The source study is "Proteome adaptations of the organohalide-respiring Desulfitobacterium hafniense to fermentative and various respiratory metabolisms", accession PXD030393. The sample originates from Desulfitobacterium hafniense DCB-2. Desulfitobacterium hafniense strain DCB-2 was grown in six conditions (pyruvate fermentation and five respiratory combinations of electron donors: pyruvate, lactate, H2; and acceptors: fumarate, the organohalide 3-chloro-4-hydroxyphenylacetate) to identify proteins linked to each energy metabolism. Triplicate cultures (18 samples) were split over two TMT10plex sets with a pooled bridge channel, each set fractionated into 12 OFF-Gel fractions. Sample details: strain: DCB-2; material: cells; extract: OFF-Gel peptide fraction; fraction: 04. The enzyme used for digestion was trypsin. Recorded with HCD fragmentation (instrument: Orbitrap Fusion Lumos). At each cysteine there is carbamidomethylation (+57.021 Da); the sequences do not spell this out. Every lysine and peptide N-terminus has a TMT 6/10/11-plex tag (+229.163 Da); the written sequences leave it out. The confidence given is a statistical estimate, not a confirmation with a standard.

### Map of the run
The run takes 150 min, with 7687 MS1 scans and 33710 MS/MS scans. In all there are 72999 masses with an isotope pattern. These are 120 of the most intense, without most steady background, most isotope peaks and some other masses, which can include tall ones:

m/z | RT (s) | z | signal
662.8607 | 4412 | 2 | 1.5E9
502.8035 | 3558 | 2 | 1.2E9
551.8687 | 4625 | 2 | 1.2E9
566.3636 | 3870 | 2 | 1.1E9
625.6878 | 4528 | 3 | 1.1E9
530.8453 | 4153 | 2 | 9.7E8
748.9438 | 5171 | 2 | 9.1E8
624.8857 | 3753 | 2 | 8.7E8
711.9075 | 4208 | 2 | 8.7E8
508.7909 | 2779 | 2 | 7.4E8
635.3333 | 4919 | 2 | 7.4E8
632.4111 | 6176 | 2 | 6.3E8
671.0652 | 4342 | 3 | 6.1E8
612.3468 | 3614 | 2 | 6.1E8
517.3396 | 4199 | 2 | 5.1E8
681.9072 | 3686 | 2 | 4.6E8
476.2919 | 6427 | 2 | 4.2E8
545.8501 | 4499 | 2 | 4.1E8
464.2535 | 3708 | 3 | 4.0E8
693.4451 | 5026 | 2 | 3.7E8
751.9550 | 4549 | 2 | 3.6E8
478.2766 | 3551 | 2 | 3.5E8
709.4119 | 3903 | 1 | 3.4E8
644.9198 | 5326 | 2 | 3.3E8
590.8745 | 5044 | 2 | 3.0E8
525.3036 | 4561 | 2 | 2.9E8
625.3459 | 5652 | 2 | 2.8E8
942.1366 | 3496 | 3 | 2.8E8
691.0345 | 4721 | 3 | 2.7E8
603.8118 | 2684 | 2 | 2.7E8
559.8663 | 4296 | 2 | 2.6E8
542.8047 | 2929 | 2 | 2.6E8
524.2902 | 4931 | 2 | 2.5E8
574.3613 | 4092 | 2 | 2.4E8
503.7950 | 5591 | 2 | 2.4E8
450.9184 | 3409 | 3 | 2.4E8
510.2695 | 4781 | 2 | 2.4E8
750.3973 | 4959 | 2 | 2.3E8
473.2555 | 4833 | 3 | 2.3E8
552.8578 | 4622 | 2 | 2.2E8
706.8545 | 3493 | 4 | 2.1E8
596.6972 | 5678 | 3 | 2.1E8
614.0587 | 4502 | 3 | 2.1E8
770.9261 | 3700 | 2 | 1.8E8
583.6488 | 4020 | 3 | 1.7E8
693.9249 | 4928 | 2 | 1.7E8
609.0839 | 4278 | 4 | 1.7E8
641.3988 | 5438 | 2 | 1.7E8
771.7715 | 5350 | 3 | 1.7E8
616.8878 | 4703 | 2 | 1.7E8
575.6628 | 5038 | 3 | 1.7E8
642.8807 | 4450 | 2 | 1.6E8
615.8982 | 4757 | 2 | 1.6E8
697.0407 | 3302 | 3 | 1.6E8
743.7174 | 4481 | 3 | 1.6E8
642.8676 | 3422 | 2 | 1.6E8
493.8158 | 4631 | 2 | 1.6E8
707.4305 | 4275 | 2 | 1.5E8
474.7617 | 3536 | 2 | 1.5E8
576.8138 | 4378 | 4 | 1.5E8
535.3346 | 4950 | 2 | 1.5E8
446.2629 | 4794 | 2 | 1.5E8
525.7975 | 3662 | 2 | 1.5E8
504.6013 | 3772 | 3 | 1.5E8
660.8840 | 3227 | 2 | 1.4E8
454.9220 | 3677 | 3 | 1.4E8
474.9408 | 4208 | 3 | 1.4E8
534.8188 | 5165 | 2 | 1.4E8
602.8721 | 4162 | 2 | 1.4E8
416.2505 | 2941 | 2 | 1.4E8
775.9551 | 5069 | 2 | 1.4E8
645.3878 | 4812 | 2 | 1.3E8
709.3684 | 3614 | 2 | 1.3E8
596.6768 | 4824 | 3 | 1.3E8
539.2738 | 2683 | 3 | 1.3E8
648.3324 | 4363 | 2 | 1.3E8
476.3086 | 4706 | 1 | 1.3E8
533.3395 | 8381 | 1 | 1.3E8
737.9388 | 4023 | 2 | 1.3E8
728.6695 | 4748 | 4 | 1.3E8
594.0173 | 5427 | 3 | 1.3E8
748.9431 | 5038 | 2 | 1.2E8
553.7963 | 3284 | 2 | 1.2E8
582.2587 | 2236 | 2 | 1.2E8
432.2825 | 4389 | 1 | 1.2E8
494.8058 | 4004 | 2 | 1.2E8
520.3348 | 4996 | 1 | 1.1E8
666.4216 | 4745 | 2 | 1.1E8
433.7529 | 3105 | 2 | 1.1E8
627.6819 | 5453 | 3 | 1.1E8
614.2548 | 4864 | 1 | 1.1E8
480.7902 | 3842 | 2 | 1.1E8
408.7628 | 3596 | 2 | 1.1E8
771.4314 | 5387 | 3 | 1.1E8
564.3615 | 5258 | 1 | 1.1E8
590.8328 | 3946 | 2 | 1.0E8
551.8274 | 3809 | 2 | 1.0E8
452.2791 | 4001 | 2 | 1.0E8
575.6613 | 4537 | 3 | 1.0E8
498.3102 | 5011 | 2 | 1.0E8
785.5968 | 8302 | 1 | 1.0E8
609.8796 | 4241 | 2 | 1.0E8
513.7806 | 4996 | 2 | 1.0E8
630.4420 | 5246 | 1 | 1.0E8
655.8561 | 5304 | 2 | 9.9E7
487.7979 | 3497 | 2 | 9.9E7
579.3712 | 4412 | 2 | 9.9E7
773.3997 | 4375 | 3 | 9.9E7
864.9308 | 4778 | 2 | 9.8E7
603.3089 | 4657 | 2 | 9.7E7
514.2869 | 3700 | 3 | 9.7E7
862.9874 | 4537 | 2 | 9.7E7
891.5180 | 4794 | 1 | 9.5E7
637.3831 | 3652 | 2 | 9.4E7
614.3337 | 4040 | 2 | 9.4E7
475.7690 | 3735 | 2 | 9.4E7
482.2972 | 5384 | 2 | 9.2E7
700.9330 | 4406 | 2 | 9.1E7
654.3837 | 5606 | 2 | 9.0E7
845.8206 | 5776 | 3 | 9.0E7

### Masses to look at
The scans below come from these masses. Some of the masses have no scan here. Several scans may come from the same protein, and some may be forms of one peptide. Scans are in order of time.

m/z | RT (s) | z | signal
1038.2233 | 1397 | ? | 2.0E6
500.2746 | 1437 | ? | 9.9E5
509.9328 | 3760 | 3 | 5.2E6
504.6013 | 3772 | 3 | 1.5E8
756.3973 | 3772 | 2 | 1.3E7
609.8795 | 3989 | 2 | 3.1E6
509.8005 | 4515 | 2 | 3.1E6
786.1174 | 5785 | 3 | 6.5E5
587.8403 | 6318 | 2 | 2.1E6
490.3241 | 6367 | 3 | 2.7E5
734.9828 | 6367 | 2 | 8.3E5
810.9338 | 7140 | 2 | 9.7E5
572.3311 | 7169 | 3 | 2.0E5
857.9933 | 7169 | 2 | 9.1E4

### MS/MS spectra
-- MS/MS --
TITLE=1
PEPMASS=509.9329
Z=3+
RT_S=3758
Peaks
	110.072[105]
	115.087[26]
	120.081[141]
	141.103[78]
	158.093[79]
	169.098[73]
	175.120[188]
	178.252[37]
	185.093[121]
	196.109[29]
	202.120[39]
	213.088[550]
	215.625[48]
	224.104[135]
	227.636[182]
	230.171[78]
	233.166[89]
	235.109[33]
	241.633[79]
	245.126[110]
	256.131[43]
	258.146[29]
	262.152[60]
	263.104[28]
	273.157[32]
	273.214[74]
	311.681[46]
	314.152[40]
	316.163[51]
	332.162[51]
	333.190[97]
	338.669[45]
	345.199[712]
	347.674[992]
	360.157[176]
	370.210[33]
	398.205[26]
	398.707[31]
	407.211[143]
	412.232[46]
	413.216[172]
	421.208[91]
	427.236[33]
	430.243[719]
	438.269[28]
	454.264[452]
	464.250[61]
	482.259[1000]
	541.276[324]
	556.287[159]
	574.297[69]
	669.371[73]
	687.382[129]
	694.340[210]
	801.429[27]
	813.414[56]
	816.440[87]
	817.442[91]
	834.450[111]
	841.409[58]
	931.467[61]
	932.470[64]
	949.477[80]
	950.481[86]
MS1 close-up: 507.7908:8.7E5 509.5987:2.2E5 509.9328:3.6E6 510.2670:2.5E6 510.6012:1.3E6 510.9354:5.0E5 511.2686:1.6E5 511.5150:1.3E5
Assignments: none
Possible identities: none found

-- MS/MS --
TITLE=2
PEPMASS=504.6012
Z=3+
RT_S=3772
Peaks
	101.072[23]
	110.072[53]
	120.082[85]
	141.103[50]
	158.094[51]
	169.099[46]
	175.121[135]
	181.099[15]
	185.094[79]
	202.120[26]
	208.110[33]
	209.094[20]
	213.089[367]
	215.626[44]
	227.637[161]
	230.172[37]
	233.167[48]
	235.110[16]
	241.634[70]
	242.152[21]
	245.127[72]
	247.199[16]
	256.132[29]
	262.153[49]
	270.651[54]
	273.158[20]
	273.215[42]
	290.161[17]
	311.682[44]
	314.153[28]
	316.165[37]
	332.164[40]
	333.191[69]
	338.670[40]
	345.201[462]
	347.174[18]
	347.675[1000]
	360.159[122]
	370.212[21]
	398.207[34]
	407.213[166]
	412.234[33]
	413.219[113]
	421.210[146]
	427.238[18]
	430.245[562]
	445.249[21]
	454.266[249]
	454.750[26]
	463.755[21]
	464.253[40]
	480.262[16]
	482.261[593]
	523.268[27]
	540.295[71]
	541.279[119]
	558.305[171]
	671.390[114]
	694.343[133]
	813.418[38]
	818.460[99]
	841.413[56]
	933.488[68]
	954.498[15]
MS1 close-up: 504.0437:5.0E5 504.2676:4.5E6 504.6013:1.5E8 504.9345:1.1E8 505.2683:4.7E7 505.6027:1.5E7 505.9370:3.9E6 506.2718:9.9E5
Assignments: 101.072 = Imm-Q; 110.072 = Imm-H; 120.082 = Imm-F; 141.103 = PA-CO internal; 158.094 = y(1)-NH3; 169.099 = PA internal; 175.121 = y(1); 185.094 = PD-CO internal; 213.089 = PD internal; 215.626 = y(4)^2+; 230.172 = whole tag; 241.634 = b(2)^2+; 242.152 = IQ internal; 245.127 = y(2)-NH3; 256.132 = PAS internal; 262.153 = y(2); 270.651 = y(5)-H2O^2+; 290.161 = b(3)^2+; 316.165 = y(3)-NH3; 333.191 = y(3); 338.670 = b(4)-H2O^2+; 345.201 = b(1); 347.675 = b(4)^2+; 360.159 = PDF internal; 412.234 = y(4)-H2O; 413.219 = y(4)-NH3; 421.210 = b(5)^2+; 430.245 = y(4); 454.266 = a(2); 464.253 = b(2)-H2O; 482.261 = b(2); 540.295 = y(5)-H2O; 541.279 = y(5)-NH3; 558.305 = y(5); 671.390 = y(6); 694.343 = b(4); 813.418 = a(5); 818.460 = y(7); 841.413 = b(5); 933.488 = y(8); 954.498 = b(6)
Possible identities: {"DHPDFIQPASR": 0.99}

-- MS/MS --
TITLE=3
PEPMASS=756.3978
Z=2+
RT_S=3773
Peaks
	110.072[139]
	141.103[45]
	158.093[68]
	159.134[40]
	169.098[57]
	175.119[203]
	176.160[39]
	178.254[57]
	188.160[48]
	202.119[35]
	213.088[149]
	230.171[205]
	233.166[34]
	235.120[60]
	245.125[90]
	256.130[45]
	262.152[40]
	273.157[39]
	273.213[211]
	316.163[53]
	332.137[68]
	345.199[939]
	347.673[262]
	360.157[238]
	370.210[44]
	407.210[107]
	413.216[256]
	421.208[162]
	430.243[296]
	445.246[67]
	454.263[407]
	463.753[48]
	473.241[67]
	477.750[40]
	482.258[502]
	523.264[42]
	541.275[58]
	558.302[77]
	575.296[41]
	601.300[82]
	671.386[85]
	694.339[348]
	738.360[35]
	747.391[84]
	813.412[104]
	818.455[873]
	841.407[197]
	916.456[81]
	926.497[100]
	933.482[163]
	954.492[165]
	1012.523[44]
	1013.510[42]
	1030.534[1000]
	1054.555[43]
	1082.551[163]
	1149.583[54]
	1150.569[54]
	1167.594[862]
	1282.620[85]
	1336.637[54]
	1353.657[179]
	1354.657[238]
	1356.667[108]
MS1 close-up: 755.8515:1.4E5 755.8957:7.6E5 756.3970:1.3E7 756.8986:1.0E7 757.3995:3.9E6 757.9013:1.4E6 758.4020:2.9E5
Same neutral mass as scan 2, in a different charge state and at about the same time. Shared peaks include scan 2's b(6), y(1), y(2), y(4), y(5), y(6), y(7) and y(8).
Assignments: 110.072 = Imm-H; 141.103 = PA-CO internal; 158.093 = y(1)-NH3; 169.098 = PA internal; 175.119 = y(1); 213.088 = PD internal; 230.171 = whole tag; 235.120 = HP internal; 245.125 = y(2)-NH3; 256.130 = PAS internal; 262.152 = y(2); 316.163 = y(3)-NH3; 345.199 = b(1); 360.157 = PDF internal; 413.216 = y(4)-NH3; 421.208 = b(5)^2+; 430.243 = y(4); 454.263 = a(2); 473.241 = PDFI internal; 477.750 = b(6)^2+; 482.258 = b(2); 541.275 = y(5)-NH3; 558.302 = y(5); 575.296 = y(10)-H2O^2+; 601.300 = PDFIQ internal; 671.386 = y(6); 694.339 = b(4); 747.391 = p-H2O^2+; 813.412 = a(5); 818.455 = y(7); 841.407 = b(5); 916.456 = y(8)-NH3; 926.497 = a(6); 933.482 = y(8); 954.492 = b(6); 1012.523 = y(9)-H2O; 1013.510 = y(9)-NH3; 1030.534 = y(9); 1054.555 = a(7); 1082.551 = b(7); 1149.583 = y(10)-H2O; 1150.569 = y(10)-NH3; 1167.594 = y(10)
Possible identities: {"DHPDFIQPASR": 0.99}

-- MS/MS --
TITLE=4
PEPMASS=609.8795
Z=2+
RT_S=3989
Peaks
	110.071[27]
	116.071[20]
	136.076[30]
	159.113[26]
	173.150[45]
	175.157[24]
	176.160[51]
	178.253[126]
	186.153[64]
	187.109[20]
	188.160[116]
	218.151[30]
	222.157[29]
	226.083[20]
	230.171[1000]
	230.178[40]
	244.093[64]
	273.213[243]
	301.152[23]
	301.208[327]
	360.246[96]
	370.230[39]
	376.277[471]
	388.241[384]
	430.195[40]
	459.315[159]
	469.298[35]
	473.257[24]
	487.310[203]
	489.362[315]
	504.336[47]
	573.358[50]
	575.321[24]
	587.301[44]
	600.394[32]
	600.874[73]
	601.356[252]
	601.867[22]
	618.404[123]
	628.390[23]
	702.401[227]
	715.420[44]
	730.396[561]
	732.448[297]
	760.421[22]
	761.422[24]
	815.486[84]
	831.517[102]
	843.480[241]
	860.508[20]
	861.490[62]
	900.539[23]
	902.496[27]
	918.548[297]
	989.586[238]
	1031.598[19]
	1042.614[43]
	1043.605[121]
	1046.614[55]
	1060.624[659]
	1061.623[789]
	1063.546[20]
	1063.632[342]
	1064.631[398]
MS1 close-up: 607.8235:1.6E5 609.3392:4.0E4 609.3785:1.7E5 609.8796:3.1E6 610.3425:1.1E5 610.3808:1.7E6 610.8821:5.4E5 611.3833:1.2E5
Assignments: 159.113 = SV-CO internal; 187.109 = SV internal; 226.083 = NE-H2O internal; 230.171 = whole tag; 244.093 = NE internal; 273.213 = a(1); 301.152 = SVN internal; 301.208 = b(1); 360.246 = a(2); 370.230 = b(2)-H2O; 376.277 = y(1); 388.241 = b(2); 430.195 = SVNE internal; 459.315 = a(3); 469.298 = b(3)-H2O; 487.310 = b(3); 489.362 = y(2); 573.358 = a(4); 600.394 = y(3)-H2O; 600.874 = p-H2O^2+; 601.356 = b(4); 618.404 = y(3); 702.401 = a(5); 715.420 = y(4)-NH3; 730.396 = b(5); 732.448 = y(4); 815.486 = a(6); 831.517 = y(5); 843.480 = b(6); 900.539 = y(6)-H2O; 918.548 = y(6)
Possible identities: {"ASVNEIK": 0.99}

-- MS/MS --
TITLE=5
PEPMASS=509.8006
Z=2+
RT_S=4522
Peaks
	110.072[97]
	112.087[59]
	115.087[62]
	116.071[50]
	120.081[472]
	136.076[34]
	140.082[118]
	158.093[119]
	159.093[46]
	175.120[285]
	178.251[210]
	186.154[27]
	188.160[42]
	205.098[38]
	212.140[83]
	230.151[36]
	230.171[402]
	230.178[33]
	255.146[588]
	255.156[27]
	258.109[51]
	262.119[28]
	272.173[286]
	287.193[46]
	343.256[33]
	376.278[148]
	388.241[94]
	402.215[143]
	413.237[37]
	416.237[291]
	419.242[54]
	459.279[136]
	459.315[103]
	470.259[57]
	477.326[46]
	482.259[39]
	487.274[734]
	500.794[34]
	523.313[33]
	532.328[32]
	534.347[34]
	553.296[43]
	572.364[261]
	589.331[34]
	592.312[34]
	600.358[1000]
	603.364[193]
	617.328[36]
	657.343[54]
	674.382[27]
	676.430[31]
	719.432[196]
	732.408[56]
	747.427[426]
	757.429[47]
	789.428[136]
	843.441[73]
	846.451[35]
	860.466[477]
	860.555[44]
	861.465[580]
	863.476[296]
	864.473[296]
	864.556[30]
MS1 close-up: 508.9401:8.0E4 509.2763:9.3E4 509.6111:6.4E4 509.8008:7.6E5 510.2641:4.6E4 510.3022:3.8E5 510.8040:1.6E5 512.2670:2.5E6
Assignments: 112.087 = Imm-R-NH3; 120.081 = Imm-F; 158.093 = y(1)-NH3; 175.120 = y(1); 230.171 = whole tag; 255.146 = y(2)-NH3; 272.173 = y(2); 287.193 = b(1); 388.241 = a(2); 402.215 = y(3)-NH3; 416.237 = b(2); 419.242 = y(3); 459.279 = a(3); 487.274 = b(3); 500.794 = p-H2O^2+; 532.328 = y(4); 572.364 = a(4); 600.358 = b(4); 603.364 = y(5); 719.432 = a(5); 732.408 = y(6); 747.427 = b(5)
Possible identities: {"GEALFPR": 0.99}

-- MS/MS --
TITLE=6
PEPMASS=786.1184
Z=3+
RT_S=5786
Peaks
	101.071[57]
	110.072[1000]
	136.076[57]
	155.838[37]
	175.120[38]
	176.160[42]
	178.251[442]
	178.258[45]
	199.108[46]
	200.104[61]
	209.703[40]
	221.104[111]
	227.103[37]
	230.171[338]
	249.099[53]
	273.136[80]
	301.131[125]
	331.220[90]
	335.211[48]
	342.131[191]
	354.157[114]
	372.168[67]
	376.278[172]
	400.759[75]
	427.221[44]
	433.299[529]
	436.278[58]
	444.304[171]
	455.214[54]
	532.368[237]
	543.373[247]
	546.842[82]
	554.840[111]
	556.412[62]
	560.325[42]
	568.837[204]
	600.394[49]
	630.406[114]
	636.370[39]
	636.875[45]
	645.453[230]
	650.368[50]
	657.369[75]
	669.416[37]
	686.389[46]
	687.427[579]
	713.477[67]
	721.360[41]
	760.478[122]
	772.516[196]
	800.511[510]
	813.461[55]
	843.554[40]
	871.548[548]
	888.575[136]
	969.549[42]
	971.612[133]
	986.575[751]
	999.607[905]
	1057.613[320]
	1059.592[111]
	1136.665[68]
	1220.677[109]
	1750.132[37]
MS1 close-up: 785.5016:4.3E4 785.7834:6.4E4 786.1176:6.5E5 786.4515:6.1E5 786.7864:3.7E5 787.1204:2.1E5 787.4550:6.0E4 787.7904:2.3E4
Assignments: 101.071 = Imm-Q; 110.072 = Imm-H; 136.076 = Imm-Y; 199.108 = PE-CO internal; 200.104 = AQ internal; 227.103 = PE internal; 230.171 = whole tag; 273.136 = HY-CO internal; 301.131 = HY internal; 331.220 = b(1); 342.131 = PED internal; 372.168 = HYA internal; 376.278 = y(1); 433.299 = y(2); 444.304 = b(2); 455.214 = PEDL internal; 532.368 = y(3); 543.373 = b(3); 560.325 = b(9)-NH3^2+; 568.837 = b(9)^2+; 630.406 = b(4); 645.453 = y(4); 650.368 = b(10)^2+; 669.416 = b(5)-H2O; 687.427 = b(5); 760.478 = y(5); 772.516 = a(6); 800.511 = b(6); 843.554 = a(7); 871.548 = b(7); 969.549 = y(7)-NH3; 971.612 = a(8); 986.575 = y(7); 999.607 = b(8); 1057.613 = y(8); 1136.665 = b(9); 1220.677 = y(9)
Possible identities: {"TIVSGIAQHYAPEDLVGK": 0.99}

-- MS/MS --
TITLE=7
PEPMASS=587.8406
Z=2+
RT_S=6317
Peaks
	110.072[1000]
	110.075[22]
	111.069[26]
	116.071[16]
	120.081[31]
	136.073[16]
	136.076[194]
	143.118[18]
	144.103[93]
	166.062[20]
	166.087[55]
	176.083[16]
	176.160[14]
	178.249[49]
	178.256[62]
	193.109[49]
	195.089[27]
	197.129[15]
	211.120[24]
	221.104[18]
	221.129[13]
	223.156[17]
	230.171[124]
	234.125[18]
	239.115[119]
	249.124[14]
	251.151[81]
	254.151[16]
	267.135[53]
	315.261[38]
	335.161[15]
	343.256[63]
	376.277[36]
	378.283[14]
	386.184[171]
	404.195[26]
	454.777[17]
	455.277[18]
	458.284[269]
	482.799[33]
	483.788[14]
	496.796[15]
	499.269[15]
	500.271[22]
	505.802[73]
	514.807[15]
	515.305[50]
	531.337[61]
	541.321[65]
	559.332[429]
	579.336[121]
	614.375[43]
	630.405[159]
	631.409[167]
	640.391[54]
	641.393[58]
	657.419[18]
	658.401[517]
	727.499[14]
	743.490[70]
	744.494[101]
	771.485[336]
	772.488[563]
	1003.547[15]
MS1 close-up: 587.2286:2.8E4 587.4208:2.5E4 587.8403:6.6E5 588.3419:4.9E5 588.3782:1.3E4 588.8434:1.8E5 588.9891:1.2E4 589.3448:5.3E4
Assignments: 110.072 = Imm-H; 120.081 = Imm-F; 166.087 = y(1); 211.120 = HT-CO internal; 221.104 = HT-H2O internal; 223.156 = LH-CO internal; 230.171 = whole tag; 239.115 = HT internal; 249.124 = y(2)-H2O; 251.151 = LH internal; 267.135 = y(2); 315.261 = a(1); 343.256 = b(1); 386.184 = y(3)-H2O; 404.195 = y(3); 454.777 = b(6)^2+; 455.277 = b(6)^2+ isotope; 458.284 = b(2); 499.269 = y(4)-H2O; 531.337 = a(3); 541.321 = b(3)-H2O; 559.332 = b(3); 630.405 = a(4); 640.391 = b(4)-H2O; 658.401 = b(4); 743.490 = a(5); 771.485 = b(5)
Possible identities: {"LDTVLHTF": 0.99}

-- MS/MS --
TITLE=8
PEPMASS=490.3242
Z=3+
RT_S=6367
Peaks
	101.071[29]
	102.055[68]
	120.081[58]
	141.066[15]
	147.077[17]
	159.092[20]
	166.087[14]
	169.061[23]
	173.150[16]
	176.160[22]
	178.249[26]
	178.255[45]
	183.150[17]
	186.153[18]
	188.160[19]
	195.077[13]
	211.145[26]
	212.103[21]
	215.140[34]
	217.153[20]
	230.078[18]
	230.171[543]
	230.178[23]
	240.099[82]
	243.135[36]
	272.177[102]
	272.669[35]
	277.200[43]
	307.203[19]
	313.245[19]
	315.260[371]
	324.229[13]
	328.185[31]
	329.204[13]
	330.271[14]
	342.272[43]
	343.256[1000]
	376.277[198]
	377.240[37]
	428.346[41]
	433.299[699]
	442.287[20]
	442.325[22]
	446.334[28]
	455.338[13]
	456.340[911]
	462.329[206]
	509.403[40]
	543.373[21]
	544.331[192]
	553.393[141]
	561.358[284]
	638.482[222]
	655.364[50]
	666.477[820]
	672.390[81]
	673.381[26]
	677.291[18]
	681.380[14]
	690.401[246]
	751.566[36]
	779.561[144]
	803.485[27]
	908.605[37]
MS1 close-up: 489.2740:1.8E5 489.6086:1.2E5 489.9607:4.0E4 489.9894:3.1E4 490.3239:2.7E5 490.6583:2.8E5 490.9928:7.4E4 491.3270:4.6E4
Assignments: 101.071 = Imm-Q; 102.055 = Imm-E; 183.150 = LP-CO internal; 211.145 = LP internal; 215.140 = IE-CO internal; 217.153 = y(2)^2+; 230.171 = whole tag; 243.135 = IE internal; 272.669 = y(3)-NH3^2+; 315.260 = a(1); 324.229 = LPL internal; 343.256 = b(1); 376.277 = y(1); 428.346 = a(2); 433.299 = y(2); 456.340 = b(2); 544.331 = y(3)-NH3; 553.393 = b(3); 561.358 = y(3); 638.482 = a(4); 666.477 = b(4); 672.390 = y(4)-H2O; 673.381 = y(4)-NH3; 690.401 = y(4); 751.566 = a(5); 779.561 = b(5); 803.485 = y(5); 908.605 = b(6)
Possible identities: {"LLPLIEQGK": 0.99}

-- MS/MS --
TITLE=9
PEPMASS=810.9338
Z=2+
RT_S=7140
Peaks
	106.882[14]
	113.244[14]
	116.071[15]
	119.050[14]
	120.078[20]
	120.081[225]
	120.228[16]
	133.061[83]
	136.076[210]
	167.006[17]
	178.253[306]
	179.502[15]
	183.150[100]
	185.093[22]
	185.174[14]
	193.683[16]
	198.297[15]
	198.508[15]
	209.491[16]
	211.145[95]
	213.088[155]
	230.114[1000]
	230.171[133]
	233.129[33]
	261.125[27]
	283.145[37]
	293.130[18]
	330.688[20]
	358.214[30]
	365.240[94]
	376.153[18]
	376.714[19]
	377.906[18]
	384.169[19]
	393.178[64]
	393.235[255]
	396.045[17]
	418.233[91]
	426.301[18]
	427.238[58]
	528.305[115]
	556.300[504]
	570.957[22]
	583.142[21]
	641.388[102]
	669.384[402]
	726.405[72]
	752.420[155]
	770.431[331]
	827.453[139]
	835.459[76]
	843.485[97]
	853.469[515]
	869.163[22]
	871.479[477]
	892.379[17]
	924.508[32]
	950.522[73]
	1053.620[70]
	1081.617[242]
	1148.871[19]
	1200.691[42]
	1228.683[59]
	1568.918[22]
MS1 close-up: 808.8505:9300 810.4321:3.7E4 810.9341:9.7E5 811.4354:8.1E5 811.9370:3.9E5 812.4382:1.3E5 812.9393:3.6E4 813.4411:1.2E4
Assignments: 120.081 = Imm-F; 133.061 = y(1); 136.076 = Imm-Y; 183.150 = PI-CO internal; 211.145 = PI internal; 213.088 = y(2)-NH3; 230.114 = y(2); 230.171 = whole tag; 233.129 = YP-CO internal; 261.125 = YP internal; 358.214 = PIF internal; 365.240 = a(1); 376.153 = y(3)-NH3; 393.178 = y(3); 393.235 = b(1); 528.305 = a(2); 556.300 = b(2); 641.388 = a(3); 669.384 = b(3); 752.420 = b(4)-H2O; 770.431 = b(4); 843.485 = a(5); 853.469 = b(5)-H2O; 871.479 = b(5); 950.522 = b(6)-H2O; 1053.620 = a(7); 1081.617 = b(7); 1200.691 = a(8); 1228.683 = b(8)
Possible identities: {"YYITTPIFYPN": 0.99}

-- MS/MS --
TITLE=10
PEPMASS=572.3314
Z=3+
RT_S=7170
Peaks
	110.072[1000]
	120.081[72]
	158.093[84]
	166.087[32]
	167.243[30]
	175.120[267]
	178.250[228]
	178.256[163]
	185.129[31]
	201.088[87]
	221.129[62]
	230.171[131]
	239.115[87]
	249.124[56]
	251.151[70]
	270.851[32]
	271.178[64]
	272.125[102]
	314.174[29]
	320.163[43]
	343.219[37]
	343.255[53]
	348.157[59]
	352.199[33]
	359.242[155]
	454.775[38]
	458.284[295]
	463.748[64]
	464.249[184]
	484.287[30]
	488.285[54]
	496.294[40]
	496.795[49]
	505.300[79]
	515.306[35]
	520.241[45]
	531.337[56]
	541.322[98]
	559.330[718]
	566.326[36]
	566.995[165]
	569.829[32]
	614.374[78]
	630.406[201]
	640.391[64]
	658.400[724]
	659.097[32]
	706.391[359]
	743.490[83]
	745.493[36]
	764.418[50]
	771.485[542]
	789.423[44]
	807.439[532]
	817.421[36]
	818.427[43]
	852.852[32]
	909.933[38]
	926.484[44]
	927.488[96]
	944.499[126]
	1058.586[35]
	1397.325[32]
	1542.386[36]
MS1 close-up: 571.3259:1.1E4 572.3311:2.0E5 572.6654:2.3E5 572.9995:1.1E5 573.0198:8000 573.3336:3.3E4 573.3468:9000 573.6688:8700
Against scan 7, the neutral mass is about 540.31 Da heavier. The peaks in common include scan 7's b(1), b(2), b(3), b(4), b(5) and b(6)^2+. Moved by the same mass: scan 7's y(1) to 706.391 (y(6) here), y(2) to 807.439 (y(7) here), y(3) to 944.499 (y(8) here).
Assignments: 110.072 = Imm-H; 120.081 = Imm-F; 158.093 = y(1)-NH3; 175.120 = y(1); 185.129 = AI internal; 201.088 = AE internal; 221.129 = TF-CO internal; 230.171 = whole tag; 239.115 = HT internal; 249.124 = TF internal; 251.151 = LH internal; 271.178 = y(2)-NH3; 272.125 = AEA internal; 314.174 = EAI internal; 320.163 = TFA internal; 343.255 = b(1); 348.157 = FAE internal; 352.199 = LHT internal; 359.242 = y(3); 454.775 = b(6)^2+; 458.284 = b(2); 463.748 = y(8)-H2O^2+; 488.285 = y(4); 496.294 = b(7)-H2O^2+; 496.795 = b(7)-H2O^2+ isotope; 505.300 = b(7)^2+; 531.337 = a(3); 541.322 = b(3)-H2O; 559.330 = b(3); 566.326 = p-H2O^3+; 569.829 = b(8)-H2O^2+; 630.406 = a(4); 640.391 = b(4)-H2O; 658.400 = b(4); 706.391 = y(6); 743.490 = a(5); 771.485 = b(5); 789.423 = y(7)-H2O; 807.439 = y(7); 926.484 = y(8)-H2O; 944.499 = y(8)
Possible identities: {"LDTVLHTFAEAIR": 0.95}

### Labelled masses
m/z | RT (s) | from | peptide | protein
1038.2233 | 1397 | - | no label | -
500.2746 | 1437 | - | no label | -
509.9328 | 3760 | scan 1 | no label | -
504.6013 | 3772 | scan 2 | DHPDFIQPASR | metG
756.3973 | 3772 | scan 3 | DHPDFIQPASR | metG
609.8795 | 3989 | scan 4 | ASVNEIK | metG
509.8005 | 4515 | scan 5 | GEALFPR | metG
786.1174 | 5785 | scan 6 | TIVSGIAQHYAPEDLVGK | metG
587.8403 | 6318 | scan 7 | LDTVLHTF | metG
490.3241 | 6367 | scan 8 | LLPLIEQGK | Anti-sigma factor antagonist (B8FVN4)
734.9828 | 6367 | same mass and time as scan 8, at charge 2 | LLPLIEQGK | Anti-sigma factor antagonist (B8FVN4)
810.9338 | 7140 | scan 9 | YYITTPIFYPN | metG
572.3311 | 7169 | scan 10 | LDTVLHTFAEAIR | metG
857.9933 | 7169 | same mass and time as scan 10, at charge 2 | LDTVLHTFAEAIR | metG

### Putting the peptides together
- Scans 2, 3, 4, 5, 6, 7, 9 and 10: 7 peptides of Methionine--tRNA ligase (metG, B8FY31). These scans cover residues 3-13, 176-186, 439-451, 499-505, 518-524 and 583-600 of its 647 residues.